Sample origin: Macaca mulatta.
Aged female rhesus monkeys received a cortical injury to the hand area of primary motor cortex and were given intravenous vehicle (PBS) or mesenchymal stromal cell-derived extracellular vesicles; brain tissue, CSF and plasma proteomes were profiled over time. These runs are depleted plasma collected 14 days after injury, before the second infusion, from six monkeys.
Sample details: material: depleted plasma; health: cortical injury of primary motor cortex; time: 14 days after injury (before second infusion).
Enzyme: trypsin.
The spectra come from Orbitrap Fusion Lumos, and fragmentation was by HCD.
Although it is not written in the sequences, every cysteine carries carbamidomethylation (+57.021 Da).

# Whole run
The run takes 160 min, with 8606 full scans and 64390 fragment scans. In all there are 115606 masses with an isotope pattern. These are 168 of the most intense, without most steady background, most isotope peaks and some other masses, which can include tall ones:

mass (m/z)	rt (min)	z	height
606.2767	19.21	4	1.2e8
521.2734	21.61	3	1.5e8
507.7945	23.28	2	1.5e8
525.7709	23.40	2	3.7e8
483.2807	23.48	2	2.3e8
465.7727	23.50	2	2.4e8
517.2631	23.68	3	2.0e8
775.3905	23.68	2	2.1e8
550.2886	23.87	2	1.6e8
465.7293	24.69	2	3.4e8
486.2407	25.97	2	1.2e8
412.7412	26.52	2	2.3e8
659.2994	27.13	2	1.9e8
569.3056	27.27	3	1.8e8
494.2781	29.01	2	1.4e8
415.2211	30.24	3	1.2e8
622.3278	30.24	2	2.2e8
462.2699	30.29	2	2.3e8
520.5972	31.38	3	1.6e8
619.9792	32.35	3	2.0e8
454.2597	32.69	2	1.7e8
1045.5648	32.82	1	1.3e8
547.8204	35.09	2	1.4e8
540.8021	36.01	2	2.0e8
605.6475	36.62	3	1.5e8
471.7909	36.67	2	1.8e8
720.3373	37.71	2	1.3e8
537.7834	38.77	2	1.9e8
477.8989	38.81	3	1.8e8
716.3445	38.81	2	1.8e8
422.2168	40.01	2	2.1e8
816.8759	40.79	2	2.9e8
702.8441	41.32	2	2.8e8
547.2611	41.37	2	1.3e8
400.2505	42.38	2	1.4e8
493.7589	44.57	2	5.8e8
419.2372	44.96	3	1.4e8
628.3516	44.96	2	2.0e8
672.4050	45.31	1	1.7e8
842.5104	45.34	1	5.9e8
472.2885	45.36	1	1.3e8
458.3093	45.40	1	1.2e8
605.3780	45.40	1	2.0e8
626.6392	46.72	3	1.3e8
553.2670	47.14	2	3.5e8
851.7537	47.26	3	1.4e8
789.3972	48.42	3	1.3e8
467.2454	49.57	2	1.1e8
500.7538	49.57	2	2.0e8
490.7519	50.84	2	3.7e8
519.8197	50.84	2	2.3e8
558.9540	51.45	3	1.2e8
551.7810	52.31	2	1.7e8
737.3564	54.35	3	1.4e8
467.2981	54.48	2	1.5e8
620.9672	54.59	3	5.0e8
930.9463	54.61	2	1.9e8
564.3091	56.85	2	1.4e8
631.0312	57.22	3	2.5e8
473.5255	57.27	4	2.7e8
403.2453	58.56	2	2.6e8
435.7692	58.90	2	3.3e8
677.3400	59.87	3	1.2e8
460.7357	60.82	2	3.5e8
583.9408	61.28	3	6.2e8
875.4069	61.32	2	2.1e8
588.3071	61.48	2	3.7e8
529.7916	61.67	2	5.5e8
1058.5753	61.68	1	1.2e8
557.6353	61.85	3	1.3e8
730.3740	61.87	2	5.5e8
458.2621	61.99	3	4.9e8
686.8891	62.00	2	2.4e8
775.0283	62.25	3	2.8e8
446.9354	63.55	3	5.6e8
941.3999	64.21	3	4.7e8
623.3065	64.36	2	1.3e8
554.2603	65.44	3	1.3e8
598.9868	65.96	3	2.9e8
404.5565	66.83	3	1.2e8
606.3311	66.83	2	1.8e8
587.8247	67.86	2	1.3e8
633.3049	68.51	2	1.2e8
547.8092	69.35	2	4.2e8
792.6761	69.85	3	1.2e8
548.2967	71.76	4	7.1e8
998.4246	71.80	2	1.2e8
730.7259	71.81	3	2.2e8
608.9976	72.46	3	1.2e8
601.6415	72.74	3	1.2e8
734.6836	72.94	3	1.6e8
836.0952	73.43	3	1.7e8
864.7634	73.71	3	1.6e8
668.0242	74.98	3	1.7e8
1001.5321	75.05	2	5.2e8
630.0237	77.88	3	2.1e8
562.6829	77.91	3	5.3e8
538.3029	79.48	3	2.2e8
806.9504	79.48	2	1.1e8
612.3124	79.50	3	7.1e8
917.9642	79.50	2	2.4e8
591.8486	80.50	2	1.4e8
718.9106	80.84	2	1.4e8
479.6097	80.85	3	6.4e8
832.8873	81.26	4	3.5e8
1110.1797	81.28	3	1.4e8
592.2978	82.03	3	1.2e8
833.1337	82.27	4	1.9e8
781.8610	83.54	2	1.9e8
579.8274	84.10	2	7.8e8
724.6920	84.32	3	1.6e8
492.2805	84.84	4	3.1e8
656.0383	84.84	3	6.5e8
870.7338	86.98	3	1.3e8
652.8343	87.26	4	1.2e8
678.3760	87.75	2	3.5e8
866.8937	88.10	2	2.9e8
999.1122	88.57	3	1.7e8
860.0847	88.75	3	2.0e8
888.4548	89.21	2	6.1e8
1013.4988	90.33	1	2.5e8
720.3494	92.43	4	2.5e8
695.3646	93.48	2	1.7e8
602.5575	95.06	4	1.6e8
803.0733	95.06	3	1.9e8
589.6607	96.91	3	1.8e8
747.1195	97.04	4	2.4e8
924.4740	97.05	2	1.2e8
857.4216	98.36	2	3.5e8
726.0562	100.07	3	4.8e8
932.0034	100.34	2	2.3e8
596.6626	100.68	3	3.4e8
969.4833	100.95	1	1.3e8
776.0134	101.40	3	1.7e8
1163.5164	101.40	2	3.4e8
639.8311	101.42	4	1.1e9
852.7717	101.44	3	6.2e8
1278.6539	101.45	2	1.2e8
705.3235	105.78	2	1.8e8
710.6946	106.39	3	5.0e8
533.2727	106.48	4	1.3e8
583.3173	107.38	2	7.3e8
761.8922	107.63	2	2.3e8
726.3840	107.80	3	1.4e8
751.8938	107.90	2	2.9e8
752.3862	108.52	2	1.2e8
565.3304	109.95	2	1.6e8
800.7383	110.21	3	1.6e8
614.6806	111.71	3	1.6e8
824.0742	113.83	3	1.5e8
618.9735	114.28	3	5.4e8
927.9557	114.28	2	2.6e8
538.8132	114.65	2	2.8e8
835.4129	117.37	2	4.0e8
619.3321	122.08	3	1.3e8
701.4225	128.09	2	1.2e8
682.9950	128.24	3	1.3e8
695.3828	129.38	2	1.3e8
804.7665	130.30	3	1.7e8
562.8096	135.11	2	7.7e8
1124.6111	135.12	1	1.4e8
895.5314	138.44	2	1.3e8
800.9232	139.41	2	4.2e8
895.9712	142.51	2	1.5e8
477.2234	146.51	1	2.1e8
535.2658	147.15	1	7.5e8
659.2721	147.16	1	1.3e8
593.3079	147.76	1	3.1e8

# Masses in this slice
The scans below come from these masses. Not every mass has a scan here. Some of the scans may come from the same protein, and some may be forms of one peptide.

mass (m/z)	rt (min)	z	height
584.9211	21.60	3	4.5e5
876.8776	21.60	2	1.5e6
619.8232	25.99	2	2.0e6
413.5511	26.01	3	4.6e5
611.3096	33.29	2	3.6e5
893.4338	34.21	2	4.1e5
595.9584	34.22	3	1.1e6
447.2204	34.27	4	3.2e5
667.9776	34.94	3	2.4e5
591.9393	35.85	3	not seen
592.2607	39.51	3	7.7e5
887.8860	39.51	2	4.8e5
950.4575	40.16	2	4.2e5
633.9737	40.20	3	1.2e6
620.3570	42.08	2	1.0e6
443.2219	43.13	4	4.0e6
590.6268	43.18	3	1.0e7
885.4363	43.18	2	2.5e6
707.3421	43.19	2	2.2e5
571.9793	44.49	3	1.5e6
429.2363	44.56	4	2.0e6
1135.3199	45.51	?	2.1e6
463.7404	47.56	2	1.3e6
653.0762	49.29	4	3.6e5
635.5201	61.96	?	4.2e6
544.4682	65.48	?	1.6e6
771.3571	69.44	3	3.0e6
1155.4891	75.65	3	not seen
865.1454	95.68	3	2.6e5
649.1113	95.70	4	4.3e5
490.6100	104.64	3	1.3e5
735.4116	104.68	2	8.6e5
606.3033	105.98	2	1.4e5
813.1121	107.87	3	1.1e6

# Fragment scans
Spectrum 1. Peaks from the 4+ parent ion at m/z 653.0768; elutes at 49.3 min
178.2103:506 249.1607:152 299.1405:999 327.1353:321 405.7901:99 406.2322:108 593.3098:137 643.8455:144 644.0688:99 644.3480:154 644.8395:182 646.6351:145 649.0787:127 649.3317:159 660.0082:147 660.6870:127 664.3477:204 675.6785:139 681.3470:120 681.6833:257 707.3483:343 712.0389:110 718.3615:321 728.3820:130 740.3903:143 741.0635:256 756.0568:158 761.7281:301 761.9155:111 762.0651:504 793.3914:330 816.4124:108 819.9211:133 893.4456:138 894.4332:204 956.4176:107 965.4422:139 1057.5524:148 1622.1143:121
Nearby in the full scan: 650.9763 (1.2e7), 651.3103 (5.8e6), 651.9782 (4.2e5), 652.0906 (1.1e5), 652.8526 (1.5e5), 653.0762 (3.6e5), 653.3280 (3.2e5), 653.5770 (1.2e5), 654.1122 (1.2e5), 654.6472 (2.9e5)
Suggested sequence: YYLQGAKM(ox)PKPGLDHTEASFSPR (90%)
Protein: Inter-alpha-trypsin inhibitor heavy chain 4 (ITIH4, F7GAG4)
What each peak is: y5 = 593.31 | y6 = 664.35 | y7 = 793.39 | y8 = 894.43 | y13^2 = 707.35 | y15^2 = 819.92 | y16^2 = 893.45 | y19^3 = 681.35 | y21^3 = 761.73 | b2 = 327.14 | b17^3 = 649.33 | a2 = 299.14 | y19^3 13C = 681.68 | y21^3 13C = 762.07

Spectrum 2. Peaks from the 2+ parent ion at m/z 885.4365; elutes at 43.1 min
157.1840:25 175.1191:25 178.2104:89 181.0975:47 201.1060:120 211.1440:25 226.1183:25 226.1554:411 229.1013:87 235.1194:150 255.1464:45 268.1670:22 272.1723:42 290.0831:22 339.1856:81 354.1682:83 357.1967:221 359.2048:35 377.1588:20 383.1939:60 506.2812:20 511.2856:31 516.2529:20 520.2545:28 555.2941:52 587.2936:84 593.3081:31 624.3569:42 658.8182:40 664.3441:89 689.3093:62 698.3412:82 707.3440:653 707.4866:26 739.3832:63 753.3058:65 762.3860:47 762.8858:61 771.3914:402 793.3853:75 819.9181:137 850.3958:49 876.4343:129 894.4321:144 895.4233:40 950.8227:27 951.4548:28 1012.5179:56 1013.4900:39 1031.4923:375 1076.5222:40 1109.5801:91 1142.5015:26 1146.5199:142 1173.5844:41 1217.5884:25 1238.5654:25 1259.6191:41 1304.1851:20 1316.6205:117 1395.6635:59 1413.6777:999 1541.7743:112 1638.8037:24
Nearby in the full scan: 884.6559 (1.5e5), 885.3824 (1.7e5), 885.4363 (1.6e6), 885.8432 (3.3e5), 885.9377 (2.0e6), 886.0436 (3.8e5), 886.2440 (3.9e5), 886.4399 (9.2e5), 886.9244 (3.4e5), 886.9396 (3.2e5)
Compared with scan 1, this peptide measures about 839.42 Da lighter. Shared peaks include that scan's y5, y6, y7, y8, y13^2 and y15^2.
Suggested sequence: MPKPGLDHTEASFSPR (99%)
Protein: Inter-alpha-trypsin inhibitor heavy chain 4 (ITIH4, F7GAG4)
What each peak is: y1 = 175.12 | y2 = 272.17 | y3 = 359.20 | y5 = 593.31 | y6 = 664.34 | y7 = 793.39 | y8 = 894.43 | y9 = 1031.49 | y9^2 = 516.25 | y10 = 1146.52 | y12 = 1316.62 | y12^2 = 658.82 | y13 = 1413.68 | y13^2 = 707.34 | y14 = 1541.77 | y14^2 = 771.39 | y15^2 = 819.92 | b2 = 229.10 | b3 = 357.20 | b6 = 624.36 | b7 = 739.38 | b8 = 876.43 | y2-NH3 = 255.15 | y9-H2O = 1013.49 | y13-H2O = 1395.66 | y13-H2O^2 = 698.34 | y14-H2O^2 = 762.39 | y14-NH3^2 = 762.89 | b3-H2O = 339.19 | a2 = 201.11 | internal PK = 226.16 | internal PGL = 268.17 | internal PGLD = 383.19 | internal PGLDH = 520.25

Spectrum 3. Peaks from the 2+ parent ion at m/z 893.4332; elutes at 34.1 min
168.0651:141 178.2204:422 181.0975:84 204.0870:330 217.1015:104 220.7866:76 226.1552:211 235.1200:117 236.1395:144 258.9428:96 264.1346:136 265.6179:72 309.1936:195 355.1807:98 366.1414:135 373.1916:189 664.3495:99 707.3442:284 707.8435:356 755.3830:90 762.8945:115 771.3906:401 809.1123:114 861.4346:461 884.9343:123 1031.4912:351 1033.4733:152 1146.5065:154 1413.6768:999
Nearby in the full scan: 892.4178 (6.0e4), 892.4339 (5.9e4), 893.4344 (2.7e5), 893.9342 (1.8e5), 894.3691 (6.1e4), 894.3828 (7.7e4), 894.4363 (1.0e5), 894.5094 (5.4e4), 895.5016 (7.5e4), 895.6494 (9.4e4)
Relative to scan 2, the neutral mass is about 15.99 Da heavier. Shared peaks include scan 2's y6, y9, y10, y13, y13^2 and y14^2. Shifted by that mass: that scan's b3 to 373.19, b7 to 755.38.
Suggested sequence: M(ox)PKPGLDHTEASFSPR (90%)
Protein: Inter-alpha-trypsin inhibitor heavy chain 4 (ITIH4, F7GAG4)
What each peak is: y6 = 664.35 | y9 = 1031.49 | y10 = 1146.51 | y13 = 1413.68 | y13^2 = 707.34 | y14^2 = 771.39 | b3 = 373.19 | b7 = 755.38 | b2-CH4SO = 181.10 | b3-CH4SO = 309.19 | b3-H2O = 355.18 | a2 = 217.10 | precursor-CH4SO^2 = 861.43 | internal PK = 226.16 | y13^2 13C = 707.84

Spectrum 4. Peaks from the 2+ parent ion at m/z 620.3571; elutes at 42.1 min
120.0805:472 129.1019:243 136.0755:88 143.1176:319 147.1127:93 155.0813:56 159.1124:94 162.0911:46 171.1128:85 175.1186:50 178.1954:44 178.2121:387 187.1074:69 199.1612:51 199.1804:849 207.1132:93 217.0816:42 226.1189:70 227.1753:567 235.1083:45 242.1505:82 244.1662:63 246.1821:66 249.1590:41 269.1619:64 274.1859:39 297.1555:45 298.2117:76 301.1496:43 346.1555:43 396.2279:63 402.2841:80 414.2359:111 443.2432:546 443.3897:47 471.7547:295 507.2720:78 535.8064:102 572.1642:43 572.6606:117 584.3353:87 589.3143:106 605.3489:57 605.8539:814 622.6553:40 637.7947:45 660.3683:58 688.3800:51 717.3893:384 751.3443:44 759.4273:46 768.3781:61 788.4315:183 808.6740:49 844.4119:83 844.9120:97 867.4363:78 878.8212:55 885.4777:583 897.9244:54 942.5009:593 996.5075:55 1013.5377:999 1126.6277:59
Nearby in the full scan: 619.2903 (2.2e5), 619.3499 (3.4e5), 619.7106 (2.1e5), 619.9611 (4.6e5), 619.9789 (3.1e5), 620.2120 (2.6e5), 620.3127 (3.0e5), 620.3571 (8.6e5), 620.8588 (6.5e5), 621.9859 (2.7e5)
Suggested sequence: ILAGPAGNSNVVK (99%)
Protein: von Willebrand factor (VWF, A0A1D5R0L5)
What each peak is: y1 = 147.11 | y2 = 246.18 | y6 = 660.37 | y7 = 717.39 | y8 = 788.43 | y9 = 885.48 | y9^2 = 443.24 | y10 = 942.50 | y10^2 = 471.75 | y11 = 1013.54 | y11^2 = 507.27 | y12 = 1126.63 | b2 = 227.18 | b3 = 298.21 | y1-H2O = 129.10 | y11-NH3 = 996.51 | a2 = 199.18 | internal GP = 155.08 | internal AGP = 226.12 | internal LAG = 242.15 | internal AGPA = 297.16 | internal SNV = 301.15

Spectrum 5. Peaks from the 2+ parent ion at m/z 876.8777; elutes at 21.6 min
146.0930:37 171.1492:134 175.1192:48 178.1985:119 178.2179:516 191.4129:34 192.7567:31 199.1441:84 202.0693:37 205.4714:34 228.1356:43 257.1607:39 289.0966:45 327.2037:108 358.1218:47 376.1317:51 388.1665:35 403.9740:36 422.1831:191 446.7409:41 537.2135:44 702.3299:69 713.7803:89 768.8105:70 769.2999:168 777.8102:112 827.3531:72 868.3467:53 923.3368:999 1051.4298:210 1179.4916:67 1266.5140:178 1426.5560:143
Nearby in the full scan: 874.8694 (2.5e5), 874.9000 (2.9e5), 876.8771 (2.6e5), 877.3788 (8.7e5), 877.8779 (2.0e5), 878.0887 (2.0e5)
Suggested sequence: VVQCSQKPCEDSCR (99%)
Protein: von Willebrand factor (VWF, A0A1D5R0L5)
What each peak is: y1 = 175.12 | y3 = 422.18 | y4 = 537.21 | y7 = 923.34 | y8 = 1051.43 | y9 = 1179.49 | y10 = 1266.51 | y11 = 1426.56 | y11^2 = 713.78 | y12^2 = 777.81 | b2 = 199.14 | b3 = 327.20 | b6 = 702.33 | y12-H2O^2 = 768.81 | y12-NH3^2 = 769.30 | a2 = 171.15 | internal VQ = 228.14 | internal QK = 257.16 | internal QC = 289.10 | internal QCS-H2O = 358.12 | internal QCS = 376.13 | internal VQC = 388.17

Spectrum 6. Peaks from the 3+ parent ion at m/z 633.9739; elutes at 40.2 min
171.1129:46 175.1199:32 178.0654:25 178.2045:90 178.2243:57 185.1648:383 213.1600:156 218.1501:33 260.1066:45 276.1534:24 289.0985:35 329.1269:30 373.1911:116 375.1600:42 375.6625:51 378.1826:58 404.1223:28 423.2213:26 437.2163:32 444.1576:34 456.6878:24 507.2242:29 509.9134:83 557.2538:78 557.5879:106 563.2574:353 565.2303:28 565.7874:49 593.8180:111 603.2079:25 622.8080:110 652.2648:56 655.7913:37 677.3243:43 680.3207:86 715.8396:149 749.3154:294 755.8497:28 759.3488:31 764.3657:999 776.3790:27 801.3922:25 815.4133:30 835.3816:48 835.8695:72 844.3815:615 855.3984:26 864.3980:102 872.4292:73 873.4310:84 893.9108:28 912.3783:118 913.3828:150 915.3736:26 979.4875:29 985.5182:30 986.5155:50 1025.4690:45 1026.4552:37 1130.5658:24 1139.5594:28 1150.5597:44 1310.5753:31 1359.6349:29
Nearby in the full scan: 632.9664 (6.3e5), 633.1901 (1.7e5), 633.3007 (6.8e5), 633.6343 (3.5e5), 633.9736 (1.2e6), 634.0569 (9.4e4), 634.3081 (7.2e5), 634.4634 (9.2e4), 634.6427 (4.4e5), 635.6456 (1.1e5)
Suggested sequence: LVCPADNPRAEGLECAK (99%)
Protein: von Willebrand factor (VWF, A0A1D5R0L5)
What each peak is: y2 = 218.15 | y3 = 378.18 | y4 = 507.22 | y6 = 677.32 | y10 = 1130.57 | y10^2 = 565.79 | y11^2 = 622.81 | y12 = 1359.63 | y12^2 = 680.32 | y13^2 = 715.84 | y14^2 = 764.37 | y14^3 = 509.91 | y15^2 = 844.38 | y15^3 = 563.26 | y16^2 = 893.91 | b2 = 213.16 | b3 = 373.19 | y14-NH3^2 = 755.85 | y15-H2O^2 = 835.38 | y15-NH3^2 = 835.87 | a2 = 185.16 | internal VC = 260.11 | internal CPA = 329.13 | internal CPAD = 444.16
Another precursor seems to contribute: AVCQDGKLIYPSCEEK (3+, m/z 632.97): b2 = 171.11 | y2 = 276.15 | y4 = 565.23 | y5 = 652.26 | y6 = 749.32 | b7 = 759.35 | b8 = 872.43 | y7 = 912.38 | b9 = 985.52 | y8 = 1025.47

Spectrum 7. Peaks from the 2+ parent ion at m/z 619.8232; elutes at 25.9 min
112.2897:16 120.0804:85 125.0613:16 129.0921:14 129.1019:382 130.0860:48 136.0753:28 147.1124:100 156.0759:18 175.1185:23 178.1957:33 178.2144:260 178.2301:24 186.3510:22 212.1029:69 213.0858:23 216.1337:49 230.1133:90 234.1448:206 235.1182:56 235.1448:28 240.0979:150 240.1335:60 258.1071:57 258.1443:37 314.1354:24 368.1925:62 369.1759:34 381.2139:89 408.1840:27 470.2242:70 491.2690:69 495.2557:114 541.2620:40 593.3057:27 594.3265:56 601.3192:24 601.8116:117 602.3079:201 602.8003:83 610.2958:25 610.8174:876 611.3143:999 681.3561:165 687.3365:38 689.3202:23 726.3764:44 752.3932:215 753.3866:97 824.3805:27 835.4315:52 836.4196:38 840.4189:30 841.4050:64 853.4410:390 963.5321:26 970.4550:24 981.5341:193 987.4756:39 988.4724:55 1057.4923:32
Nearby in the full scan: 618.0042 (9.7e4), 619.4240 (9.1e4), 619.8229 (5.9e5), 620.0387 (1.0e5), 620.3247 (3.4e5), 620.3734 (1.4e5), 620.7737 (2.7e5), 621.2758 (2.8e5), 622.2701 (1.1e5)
Suggested sequence: QEKTASVNFSK (99%)
Protein: Inter-alpha-trypsin inhibitor heavy chain 4 (ITIH4, F7GAG4)
What each peak is: y1 = 147.11 | y2 = 234.14 | y3 = 381.21 | y4 = 495.26 | y5 = 594.33 | y6 = 681.36 | y7 = 752.39 | y8 = 853.44 | y9 = 981.53 | y9^2 = 491.27 | b2 = 258.11 | y1-H2O = 129.10 | y1-NH3 = 130.09 | y2-H2O = 216.13 | y8-H2O = 835.43 | y8-NH3 = 836.42 | y9-H2O = 963.53 | b2-H2O = 240.10 | b3-H2O = 368.19 | b3-NH3 = 369.18 | b4-NH3 = 470.22 | b5-NH3 = 541.26 | b7-H2O = 726.38 | b8-H2O = 840.42 | b8-NH3 = 841.41 | b9-NH3 = 988.47 | a2 = 230.11 | precursor-H2O^2 = 610.82 | precursor-NH3^2 = 611.31 | internal EK-H2O = 240.13 | internal EK = 258.14 | Imm-F = 120.08

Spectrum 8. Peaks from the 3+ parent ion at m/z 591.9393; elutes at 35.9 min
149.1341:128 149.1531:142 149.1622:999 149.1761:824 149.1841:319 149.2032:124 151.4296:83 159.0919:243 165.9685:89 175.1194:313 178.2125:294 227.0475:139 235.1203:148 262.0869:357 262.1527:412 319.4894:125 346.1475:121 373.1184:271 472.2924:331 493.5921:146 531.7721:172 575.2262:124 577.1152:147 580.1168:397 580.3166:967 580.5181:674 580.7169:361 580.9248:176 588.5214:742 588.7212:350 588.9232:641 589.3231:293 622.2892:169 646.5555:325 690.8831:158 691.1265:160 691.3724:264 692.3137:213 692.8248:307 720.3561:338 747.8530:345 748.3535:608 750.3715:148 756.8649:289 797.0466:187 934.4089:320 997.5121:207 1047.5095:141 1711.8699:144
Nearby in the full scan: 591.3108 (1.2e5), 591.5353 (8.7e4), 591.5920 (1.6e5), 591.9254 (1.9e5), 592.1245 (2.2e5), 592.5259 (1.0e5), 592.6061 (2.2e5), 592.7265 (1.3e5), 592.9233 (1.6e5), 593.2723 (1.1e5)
Suggested sequence: TCQSLHINEVCQER (90%)
Protein: von Willebrand factor (VWF, A0A1D5R0L5)
What each peak is: y1 = 175.12 | y7 = 934.41 | y12^2 = 756.86 | b2 = 262.09 | y4-NH3 = 575.23 | y12-H2O^2 = 747.85 | y12-NH3^2 = 748.35 | b3-NH3 = 373.12

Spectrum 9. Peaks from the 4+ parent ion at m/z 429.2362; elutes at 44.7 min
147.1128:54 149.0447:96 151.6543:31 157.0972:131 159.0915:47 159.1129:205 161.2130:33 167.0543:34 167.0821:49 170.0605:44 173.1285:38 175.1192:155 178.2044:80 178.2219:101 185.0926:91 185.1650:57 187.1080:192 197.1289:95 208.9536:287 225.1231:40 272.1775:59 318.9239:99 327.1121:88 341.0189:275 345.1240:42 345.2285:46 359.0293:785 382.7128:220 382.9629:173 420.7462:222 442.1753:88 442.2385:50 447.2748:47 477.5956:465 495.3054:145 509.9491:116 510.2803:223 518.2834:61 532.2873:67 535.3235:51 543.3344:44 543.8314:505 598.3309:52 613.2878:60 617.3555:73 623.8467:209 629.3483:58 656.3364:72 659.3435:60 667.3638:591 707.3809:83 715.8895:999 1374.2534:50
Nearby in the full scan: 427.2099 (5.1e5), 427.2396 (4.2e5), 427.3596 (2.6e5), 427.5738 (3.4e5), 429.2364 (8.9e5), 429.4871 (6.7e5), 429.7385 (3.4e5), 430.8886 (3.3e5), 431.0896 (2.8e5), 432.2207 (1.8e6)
Suggested sequence: VSPPSCPPHRLPTLR (99%)
Protein: von Willebrand factor (VWF, A0A1D5R0L5)
What each peak is: y1 = 175.12 | y8^2 = 495.31 | y9^2 = 543.83 | y10^2 = 623.85 | y11^2 = 667.36 | y12^2 = 715.89 | y12^3 = 477.60 | y13^3 = 509.95 | y13^4 = 382.71 | b2 = 187.11 | y9-NH3^2 = 535.32 | y12-NH3^2 = 707.38 | a2 = 159.11 | internal SP-CO = 157.10 | internal SP-H2O = 167.08 | internal SP = 185.09 | internal PSC-H2O = 327.11 | internal PSC = 345.12 | internal PPSC = 442.18 | y13^4 13C = 382.96

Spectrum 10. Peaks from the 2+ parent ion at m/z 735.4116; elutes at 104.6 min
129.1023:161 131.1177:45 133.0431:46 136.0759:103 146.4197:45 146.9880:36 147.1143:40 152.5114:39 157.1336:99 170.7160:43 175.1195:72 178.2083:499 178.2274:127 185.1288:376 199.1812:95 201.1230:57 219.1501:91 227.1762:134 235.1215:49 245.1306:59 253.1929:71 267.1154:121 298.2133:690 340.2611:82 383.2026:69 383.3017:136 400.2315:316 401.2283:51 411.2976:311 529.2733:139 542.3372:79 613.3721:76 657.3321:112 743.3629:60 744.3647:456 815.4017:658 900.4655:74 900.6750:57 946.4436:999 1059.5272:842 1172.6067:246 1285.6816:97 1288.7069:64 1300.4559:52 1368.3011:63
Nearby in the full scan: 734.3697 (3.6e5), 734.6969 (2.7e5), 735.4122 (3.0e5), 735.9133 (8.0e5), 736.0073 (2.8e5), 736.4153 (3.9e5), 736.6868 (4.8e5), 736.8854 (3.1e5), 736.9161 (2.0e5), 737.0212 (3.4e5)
Suggested sequence: IALLLMASQEPQR (99%)
Protein: von Willebrand factor (VWF, A0A1D5R0L5)
What each peak is: y1 = 175.12 | y3 = 400.23 | y4 = 529.27 | y5 = 657.33 | y6 = 744.36 | y7 = 815.40 | y8 = 946.44 | y9 = 1059.53 | y10 = 1172.61 | b2 = 185.13 | b3 = 298.21 | b4 = 411.30 | y3-NH3 = 383.20 | a2 = 157.13 | a4 = 383.30 | internal LL-CO = 199.18 | internal LL = 227.18 | internal LM = 245.13 | internal LLL = 340.26

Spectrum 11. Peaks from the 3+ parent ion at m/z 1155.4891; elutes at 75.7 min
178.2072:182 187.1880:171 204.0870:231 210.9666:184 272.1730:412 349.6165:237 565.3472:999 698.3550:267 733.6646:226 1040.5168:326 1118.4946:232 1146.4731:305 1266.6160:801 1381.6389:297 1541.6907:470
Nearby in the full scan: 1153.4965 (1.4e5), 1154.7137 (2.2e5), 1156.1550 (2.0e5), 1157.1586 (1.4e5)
Suggested sequence: LRQNADQCCPEYECVCDPESCDLPPVPR (90%)
Protein: a variant or close relative of von Willebrand factor (VWF, A0A1D5R0L5)
What each peak is: y2 = 272.17 | y5 = 565.35 | y9 = 1040.52 | y11 = 1266.62 | y12 = 1381.64 | y13 = 1541.69 | b6 = 698.36 | b9 = 1146.47

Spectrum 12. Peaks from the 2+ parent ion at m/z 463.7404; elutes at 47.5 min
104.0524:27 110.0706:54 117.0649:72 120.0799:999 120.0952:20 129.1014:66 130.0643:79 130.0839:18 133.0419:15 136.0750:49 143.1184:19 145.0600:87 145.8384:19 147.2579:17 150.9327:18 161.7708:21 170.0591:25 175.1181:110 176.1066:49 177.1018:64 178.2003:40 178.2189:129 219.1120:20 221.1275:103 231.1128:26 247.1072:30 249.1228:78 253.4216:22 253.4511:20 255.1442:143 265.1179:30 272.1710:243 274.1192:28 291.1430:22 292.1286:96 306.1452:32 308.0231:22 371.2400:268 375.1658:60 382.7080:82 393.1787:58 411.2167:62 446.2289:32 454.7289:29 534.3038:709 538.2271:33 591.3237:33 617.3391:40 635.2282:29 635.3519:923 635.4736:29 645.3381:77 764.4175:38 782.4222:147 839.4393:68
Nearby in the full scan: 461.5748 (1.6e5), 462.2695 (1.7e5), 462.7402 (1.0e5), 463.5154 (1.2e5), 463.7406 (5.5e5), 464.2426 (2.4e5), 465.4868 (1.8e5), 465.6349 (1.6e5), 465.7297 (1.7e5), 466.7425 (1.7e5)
Suggested sequence: SGFTYVPR (99%)
Protein: von Willebrand factor (VWF, A0A1D5R0L5)
What each peak is: y1 = 175.12 | y2 = 272.17 | y3 = 371.24 | y4 = 534.30 | y5 = 635.35 | y6 = 782.42 | y7 = 839.44 | b2 = 145.06 | b3 = 292.13 | b4 = 393.18 | y2-NH3 = 255.14 | y5-H2O = 617.34 | y6-H2O = 764.42 | y6-H2O^2 = 382.71 | y7-H2O^2 = 411.22 | b3-H2O = 274.12 | b4-H2O = 375.17 | b5-H2O = 538.23 | a2 = 117.06 | precursor-H2O^2 = 454.73 | internal FT-CO = 221.13 | internal FT-H2O = 231.11 | internal TY-H2O = 247.11 | internal FT = 249.12 | internal TY = 265.12 | internal GFT = 306.15 | Imm-F = 120.08 | Imm-Y = 136.08

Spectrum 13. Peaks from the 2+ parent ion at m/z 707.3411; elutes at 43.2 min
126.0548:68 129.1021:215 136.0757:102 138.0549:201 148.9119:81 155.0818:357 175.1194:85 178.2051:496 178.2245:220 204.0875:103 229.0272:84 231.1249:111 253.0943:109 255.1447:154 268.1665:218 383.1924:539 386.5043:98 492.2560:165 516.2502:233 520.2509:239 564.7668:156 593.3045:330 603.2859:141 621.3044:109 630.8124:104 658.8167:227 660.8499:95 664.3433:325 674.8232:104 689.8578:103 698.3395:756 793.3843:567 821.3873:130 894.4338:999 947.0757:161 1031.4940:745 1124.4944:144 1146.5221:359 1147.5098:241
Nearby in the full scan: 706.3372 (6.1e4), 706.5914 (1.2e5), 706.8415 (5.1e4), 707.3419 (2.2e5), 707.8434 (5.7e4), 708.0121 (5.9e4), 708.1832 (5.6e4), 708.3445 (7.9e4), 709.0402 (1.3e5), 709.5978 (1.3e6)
Compared with scan 2, this peptide measures about 356.19 Da lighter. The peaks in common include that scan's y5, y6, y7, y8, y9, y9^2, y10 and y12^2. Moved by the same mass: scan 2's b6 to 268.17 (b3 here), b7 to 383.19 (b4 here), b8 to 520.25 (b5 here).
Suggested sequence: PGLDHTEASFSPR (99%)
Protein: Inter-alpha-trypsin inhibitor heavy chain 4 (ITIH4, F7GAG4)
What each peak is: y1 = 175.12 | y5 = 593.30 | y6 = 664.34 | y7 = 793.38 | y8 = 894.43 | y9 = 1031.49 | y9^2 = 516.25 | y10 = 1146.52 | y12^2 = 658.82 | b2 = 155.08 | b3 = 268.17 | b4 = 383.19 | b5 = 520.25 | b6 = 621.30 | b8 = 821.39 | y2-NH3 = 255.14 | b6-H2O = 603.29 | b11-H2O = 1124.49 | a5 = 492.26 | precursor-H2O^2 = 698.34 | internal DH = 253.09

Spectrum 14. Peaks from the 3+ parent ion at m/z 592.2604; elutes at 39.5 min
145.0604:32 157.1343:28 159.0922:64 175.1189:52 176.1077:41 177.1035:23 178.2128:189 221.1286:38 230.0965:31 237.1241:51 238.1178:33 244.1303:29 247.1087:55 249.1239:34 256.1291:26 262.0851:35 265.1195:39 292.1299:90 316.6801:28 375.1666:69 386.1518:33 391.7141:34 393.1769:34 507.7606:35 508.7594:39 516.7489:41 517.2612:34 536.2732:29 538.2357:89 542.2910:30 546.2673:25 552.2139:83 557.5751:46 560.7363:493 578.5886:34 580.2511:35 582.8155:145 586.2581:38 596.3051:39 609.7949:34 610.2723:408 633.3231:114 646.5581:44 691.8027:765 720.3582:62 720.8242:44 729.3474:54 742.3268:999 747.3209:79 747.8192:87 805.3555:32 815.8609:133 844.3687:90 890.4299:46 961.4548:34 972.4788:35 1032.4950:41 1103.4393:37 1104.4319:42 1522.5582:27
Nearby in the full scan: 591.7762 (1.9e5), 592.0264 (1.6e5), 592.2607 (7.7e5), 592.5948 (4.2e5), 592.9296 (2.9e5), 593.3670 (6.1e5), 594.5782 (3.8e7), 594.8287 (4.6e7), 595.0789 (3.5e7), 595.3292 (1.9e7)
Against scan 12, this peptide measures about 848.29 Da heavier. The peaks in common include scan 12's b2, b3, b4 and y1.
Suggested sequence: SGFTYVPREGECCGR (99%)
Protein: von Willebrand factor (VWF, A0A1D5R0L5)
What each peak is: y1 = 175.12 | y9^2 = 560.74 | y10^2 = 610.27 | y11^2 = 691.80 | y12^2 = 742.33 | y13^2 = 815.86 | y14^2 = 844.37 | b2 = 145.06 | b3 = 292.13 | b4 = 393.18 | y9-NH3 = 1103.44 | b4-H2O = 375.17 | b5-H2O = 538.24 | precursor-H2O^3 = 586.26 | internal FT-CO = 221.13 | internal TY-CO = 237.12 | internal TY-H2O = 247.11 | internal FT = 249.12 | internal TY = 265.12
Another precursor seems to contribute: ATTVTGTPCQEWAAQEPHSHR (4+, m/z 591.77): y4 = 536.27 | y5 = 633.32 | y7 = 890.43 | y9 = 1032.50

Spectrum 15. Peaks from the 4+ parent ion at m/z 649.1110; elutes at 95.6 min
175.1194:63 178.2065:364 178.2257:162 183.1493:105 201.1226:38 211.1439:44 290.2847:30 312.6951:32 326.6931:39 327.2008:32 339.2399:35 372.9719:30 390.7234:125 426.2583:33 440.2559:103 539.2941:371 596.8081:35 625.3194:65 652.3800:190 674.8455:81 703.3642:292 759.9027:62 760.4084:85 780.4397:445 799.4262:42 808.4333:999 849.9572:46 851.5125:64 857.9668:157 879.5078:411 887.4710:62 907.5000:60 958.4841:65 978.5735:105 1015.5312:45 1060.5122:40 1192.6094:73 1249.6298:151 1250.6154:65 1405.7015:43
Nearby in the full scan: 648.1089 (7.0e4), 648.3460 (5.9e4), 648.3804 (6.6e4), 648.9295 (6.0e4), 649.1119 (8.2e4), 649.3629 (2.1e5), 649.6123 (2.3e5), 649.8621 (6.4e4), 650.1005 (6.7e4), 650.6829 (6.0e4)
Suggested sequence: RLPGDIQVVPIGVGPHANVQELER (99%)
Protein: von Willebrand factor (VWF, A0A1D5R0L5)
What each peak is: y1 = 175.12 | y10 = 1192.61 | y10^2 = 596.81 | y11 = 1249.63 | y11^2 = 625.32 | y13^2 = 703.36 | y14^2 = 759.90 | y15^2 = 808.43 | y16^2 = 857.97 | y17^2 = 907.50 | b5 = 539.29 | b6 = 652.38 | b6^2 = 326.69 | b7 = 780.44 | b7^2 = 390.72 | b8 = 879.51 | b8^2 = 440.26 | b9 = 978.57 | y15-H2O^2 = 799.43 | a8 = 851.51 | internal LP-CO = 183.15 | internal LP = 211.14 | internal QVV = 327.20 | y14^2 13C = 760.41

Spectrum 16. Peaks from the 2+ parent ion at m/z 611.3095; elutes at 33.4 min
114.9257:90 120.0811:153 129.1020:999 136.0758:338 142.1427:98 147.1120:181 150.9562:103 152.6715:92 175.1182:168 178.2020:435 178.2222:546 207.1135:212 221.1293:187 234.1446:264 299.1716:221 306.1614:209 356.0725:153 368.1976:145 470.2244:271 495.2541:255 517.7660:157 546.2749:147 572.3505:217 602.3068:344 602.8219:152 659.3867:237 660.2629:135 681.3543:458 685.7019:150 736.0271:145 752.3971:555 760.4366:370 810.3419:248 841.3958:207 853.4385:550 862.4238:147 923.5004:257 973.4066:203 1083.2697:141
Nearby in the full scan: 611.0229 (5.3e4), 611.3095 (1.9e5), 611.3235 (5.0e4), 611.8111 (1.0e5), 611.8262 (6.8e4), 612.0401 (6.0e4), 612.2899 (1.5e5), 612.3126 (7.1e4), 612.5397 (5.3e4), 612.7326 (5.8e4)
Compared with scan 7, the neutral mass is about 17.03 Da lighter. The peaks in common include scan 7's y1, y2, y4, y6, y7 and y8.
Suggested sequence: (pyro)-QEKTASVNFSK (99%)
Protein: Inter-alpha-trypsin inhibitor heavy chain 4 (ITIH4, F7GAG4)
What each peak is: y1 = 147.11 | y2 = 234.14 | y4 = 495.25 | y6 = 681.35 | y7 = 752.40 | y8 = 853.44 | b4 = 470.22 | b8 = 841.40 | y1-H2O = 129.10 | precursor-H2O^2 = 602.31 | Imm-F = 120.08

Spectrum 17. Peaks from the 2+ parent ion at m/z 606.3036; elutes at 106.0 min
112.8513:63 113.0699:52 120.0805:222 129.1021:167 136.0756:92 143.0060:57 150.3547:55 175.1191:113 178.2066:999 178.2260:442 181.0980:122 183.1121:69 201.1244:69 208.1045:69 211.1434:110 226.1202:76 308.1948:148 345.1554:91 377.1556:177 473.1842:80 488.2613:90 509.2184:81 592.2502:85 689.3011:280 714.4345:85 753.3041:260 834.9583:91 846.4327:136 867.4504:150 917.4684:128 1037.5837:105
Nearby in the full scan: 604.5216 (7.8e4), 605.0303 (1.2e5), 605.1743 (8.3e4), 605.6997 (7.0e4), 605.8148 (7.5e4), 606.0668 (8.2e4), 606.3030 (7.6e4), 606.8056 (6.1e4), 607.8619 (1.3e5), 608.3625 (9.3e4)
Suggested sequence: unidentified

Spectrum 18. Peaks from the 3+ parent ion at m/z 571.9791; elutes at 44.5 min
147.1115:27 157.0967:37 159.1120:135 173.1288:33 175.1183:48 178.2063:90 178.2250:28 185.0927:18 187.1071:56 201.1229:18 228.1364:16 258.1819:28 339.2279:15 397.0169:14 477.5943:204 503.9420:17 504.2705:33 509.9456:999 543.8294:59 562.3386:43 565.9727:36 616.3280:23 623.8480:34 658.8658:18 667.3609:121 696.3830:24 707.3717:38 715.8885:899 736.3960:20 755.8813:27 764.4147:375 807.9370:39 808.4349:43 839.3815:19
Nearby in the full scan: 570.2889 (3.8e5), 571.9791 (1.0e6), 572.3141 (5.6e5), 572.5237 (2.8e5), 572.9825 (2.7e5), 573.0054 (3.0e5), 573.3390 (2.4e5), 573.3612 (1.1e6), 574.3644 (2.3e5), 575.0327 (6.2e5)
The same neutral mass as scan 9, at another charge and at about the same time. Shared peaks include scan 9's b2, y1, y9^2, y10^2, y11^2, y12^2, y12^3 and y13^3.
Suggested sequence: VSPPSCPPHRLPTLR (99%)
Protein: von Willebrand factor (VWF, A0A1D5R0L5)
What each peak is: y1 = 175.12 | y9^2 = 543.83 | y10^2 = 623.85 | y11^2 = 667.36 | y12^2 = 715.89 | y12^3 = 477.59 | y13^2 = 764.41 | y13^3 = 509.95 | y14^2 = 807.94 | b2 = 187.11 | y12-NH3^2 = 707.37 | a2 = 159.11 | precursor-H2O^3 = 565.97 | internal SP-CO = 157.10 | internal SP = 185.09 | y14^2 13C = 808.43

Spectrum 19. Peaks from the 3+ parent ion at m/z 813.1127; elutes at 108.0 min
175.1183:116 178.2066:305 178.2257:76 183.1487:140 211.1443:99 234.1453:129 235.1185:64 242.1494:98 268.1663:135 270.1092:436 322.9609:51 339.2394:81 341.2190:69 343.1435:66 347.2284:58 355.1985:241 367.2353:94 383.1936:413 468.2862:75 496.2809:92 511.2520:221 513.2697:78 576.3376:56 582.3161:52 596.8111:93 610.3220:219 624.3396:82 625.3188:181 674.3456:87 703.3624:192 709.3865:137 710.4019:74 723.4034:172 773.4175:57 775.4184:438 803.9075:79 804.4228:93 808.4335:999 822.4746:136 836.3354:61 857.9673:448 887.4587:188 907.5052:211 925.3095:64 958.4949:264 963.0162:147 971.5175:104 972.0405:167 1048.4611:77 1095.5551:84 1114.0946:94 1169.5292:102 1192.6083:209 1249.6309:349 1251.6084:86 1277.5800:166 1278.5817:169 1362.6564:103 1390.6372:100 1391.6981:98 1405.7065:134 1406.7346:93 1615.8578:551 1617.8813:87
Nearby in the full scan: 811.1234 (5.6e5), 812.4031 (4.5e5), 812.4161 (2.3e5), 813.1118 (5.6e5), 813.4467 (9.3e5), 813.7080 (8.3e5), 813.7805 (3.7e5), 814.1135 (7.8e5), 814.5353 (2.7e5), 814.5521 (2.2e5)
Compared with scan 15, this peptide measures about 156.10 Da lighter. The peaks in common include scan 15's y10, y10^2, y11, y11^2, y13^2, y15^2, y16^2 and y17^2. Moved by the same mass: that scan's b5 to 383.19 (b4 here), b6 to 496.28 (b5 here), b7 to 624.34 (b6 here), b8 to 723.40 (b7 here), b9 to 822.47 (b8 here).
Suggested sequence: LPGDIQVVPIGVGPHANVQELER (99%)
Protein: von Willebrand factor (VWF, A0A1D5R0L5)
What each peak is: y1 = 175.12 | y5 = 674.35 | y6 = 773.42 | y7 = 887.46 | y8 = 958.49 | y9 = 1095.56 | y10 = 1192.61 | y10^2 = 596.81 | y11 = 1249.63 | y11^2 = 625.32 | y13 = 1405.71 | y13^2 = 703.36 | y15 = 1615.86 | y15^2 = 808.43 | y16^2 = 857.97 | y17^2 = 907.51 | y21^2 = 1114.09 | y22^3 = 775.42 | b2 = 211.14 | b3 = 268.17 | b4 = 383.19 | b5 = 496.28 | b6 = 624.34 | b7 = 723.40 | b8 = 822.47 | y18-NH3^2 = 963.02 | a2 = 183.15 | a4 = 355.20 | a5 = 468.29 | internal PH = 235.12 | internal IQ = 242.15 | internal PGD = 270.11 | internal IQV = 341.22 | internal VPIG = 367.24 | internal PGDIQ = 511.25 | internal PGDIQV = 610.32

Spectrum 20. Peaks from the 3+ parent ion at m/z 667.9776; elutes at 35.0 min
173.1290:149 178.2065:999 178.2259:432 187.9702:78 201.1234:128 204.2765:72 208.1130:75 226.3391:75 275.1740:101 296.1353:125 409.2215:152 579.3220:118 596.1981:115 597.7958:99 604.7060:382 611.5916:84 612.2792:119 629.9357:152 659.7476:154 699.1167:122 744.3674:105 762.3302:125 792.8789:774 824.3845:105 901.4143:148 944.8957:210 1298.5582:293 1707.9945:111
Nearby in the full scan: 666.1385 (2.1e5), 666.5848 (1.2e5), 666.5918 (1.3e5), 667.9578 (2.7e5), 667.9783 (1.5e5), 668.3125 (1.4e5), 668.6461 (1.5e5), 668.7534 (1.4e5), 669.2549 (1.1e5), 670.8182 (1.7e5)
Suggested sequence: VTGCPPFDEHKCLAEGGK (60%)
Protein: von Willebrand factor (VWF, A0A1D5R0L5), if the peptide is right
What each peak is: y14^2 = 792.88 | y16^2 = 901.41 | b2 = 201.12 | b6 = 612.28 | b13-H2O^2 = 762.33 | a2 = 173.13

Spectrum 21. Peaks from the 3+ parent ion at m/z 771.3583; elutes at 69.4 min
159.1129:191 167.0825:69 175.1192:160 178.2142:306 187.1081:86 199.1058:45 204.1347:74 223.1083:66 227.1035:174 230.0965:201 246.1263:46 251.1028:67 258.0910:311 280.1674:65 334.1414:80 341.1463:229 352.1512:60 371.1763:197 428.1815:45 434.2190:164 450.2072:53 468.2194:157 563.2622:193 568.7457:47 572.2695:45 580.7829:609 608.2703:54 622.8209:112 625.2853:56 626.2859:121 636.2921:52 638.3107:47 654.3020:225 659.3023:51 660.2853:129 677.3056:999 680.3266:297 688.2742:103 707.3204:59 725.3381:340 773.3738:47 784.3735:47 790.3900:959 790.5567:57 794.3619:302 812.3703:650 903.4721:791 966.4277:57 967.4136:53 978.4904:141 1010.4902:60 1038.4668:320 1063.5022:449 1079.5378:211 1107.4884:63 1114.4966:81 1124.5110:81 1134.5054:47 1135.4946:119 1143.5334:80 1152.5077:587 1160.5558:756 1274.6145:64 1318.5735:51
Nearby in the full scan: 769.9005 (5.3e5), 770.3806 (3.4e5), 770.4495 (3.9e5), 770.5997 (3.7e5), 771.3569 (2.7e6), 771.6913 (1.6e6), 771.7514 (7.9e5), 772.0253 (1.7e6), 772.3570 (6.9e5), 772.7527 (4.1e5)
Suggested sequence: SVGSHWASPENPCLINECVR (99%)
Protein: von Willebrand factor (VWF, A0A1D5R0L5)
What each peak is: y1 = 175.12 | y3 = 434.22 | y4 = 563.26 | y5 = 677.31 | y6 = 790.39 | y7 = 903.47 | y8 = 1063.50 | y9 = 1160.56 | y9^2 = 580.78 | y13^2 = 794.36 | b2 = 187.11 | b5 = 468.22 | b6 = 654.30 | b7 = 725.34 | b8 = 812.37 | b10 = 1038.47 | b11 = 1152.51 | b12^2 = 625.29 | y9-NH3 = 1143.53 | y9-NH3^2 = 572.27 | b5-H2O = 450.21 | b6-H2O = 636.29 | b7-H2O = 707.32 | b11-H2O = 1134.51 | a2 = 159.11 | a8 = 784.37 | a11 = 1124.51 | internal PE = 227.10 | internal PC-CO = 230.10 | internal PC = 258.09 | internal PEN = 341.15 | internal PCL = 371.18 | internal SPEN = 428.18

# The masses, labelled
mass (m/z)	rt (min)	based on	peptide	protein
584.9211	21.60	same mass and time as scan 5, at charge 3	VVQCSQKPCEDSCR	VWF
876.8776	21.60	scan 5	VVQCSQKPCEDSCR	VWF
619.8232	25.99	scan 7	QEKTASVNFSK	ITIH4
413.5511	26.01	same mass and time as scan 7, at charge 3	QEKTASVNFSK	ITIH4
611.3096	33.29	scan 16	(pyro)-QEKTASVNFSK	ITIH4
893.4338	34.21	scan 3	M(ox)PKPGLDHTEASFSPR	ITIH4
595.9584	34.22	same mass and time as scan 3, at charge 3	M(ox)PKPGLDHTEASFSPR	ITIH4
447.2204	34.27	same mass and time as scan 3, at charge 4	M(ox)PKPGLDHTEASFSPR	ITIH4
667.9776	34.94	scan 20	VTGCPPFDEHKCLAEGGK (uncertain)	VWF, if the peptide is right
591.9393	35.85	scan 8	TCQSLHINEVCQER	VWF
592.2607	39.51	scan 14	SGFTYVPREGECCGR	VWF
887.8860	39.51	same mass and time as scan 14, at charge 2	SGFTYVPREGECCGR	VWF
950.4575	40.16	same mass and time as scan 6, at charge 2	LVCPADNPRAEGLECAK	VWF
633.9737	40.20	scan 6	LVCPADNPRAEGLECAK	VWF
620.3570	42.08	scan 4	ILAGPAGNSNVVK	VWF
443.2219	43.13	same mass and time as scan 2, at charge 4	MPKPGLDHTEASFSPR	ITIH4
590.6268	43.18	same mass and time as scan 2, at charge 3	MPKPGLDHTEASFSPR	ITIH4
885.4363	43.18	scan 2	MPKPGLDHTEASFSPR	ITIH4
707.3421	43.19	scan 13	PGLDHTEASFSPR	ITIH4
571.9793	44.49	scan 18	VSPPSCPPHRLPTLR	VWF
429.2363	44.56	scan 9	VSPPSCPPHRLPTLR	VWF
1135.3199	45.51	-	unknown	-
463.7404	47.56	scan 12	SGFTYVPR	VWF
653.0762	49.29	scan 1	YYLQGAKM(ox)PKPGLDHTEASFSPR	ITIH4
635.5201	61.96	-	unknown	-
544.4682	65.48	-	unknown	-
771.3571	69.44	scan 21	SVGSHWASPENPCLINECVR	VWF
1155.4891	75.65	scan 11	LRQNADQCCPEYECVCDPESCDLPPVPR	a variant or close relative of VWF
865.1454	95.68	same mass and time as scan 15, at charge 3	RLPGDIQVVPIGVGPHANVQELER	VWF
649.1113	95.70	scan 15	RLPGDIQVVPIGVGPHANVQELER	VWF
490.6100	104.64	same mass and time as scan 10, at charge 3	IALLLMASQEPQR	VWF
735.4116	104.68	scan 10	IALLLMASQEPQR	VWF
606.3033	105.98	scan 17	unknown	-
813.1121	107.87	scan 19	LPGDIQVVPIGVGPHANVQELER	VWF

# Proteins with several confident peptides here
- Scans 1, 2, 3, 7, 13 and 16: 4 peptides of Inter-alpha-trypsin inhibitor heavy chain 4 (ITIH4, F7GAG4). These scans cover residues 627-649 and 655-665 of its 977 residues.
- Scans 4, 5, 6, 8, 9, 10, 11, 12, 14, 15, 18, 19 and 21: 12 peptides of von Willebrand factor (VWF, A0A1D5R0L5) or of its close relatives. Scan 20 may belong here too.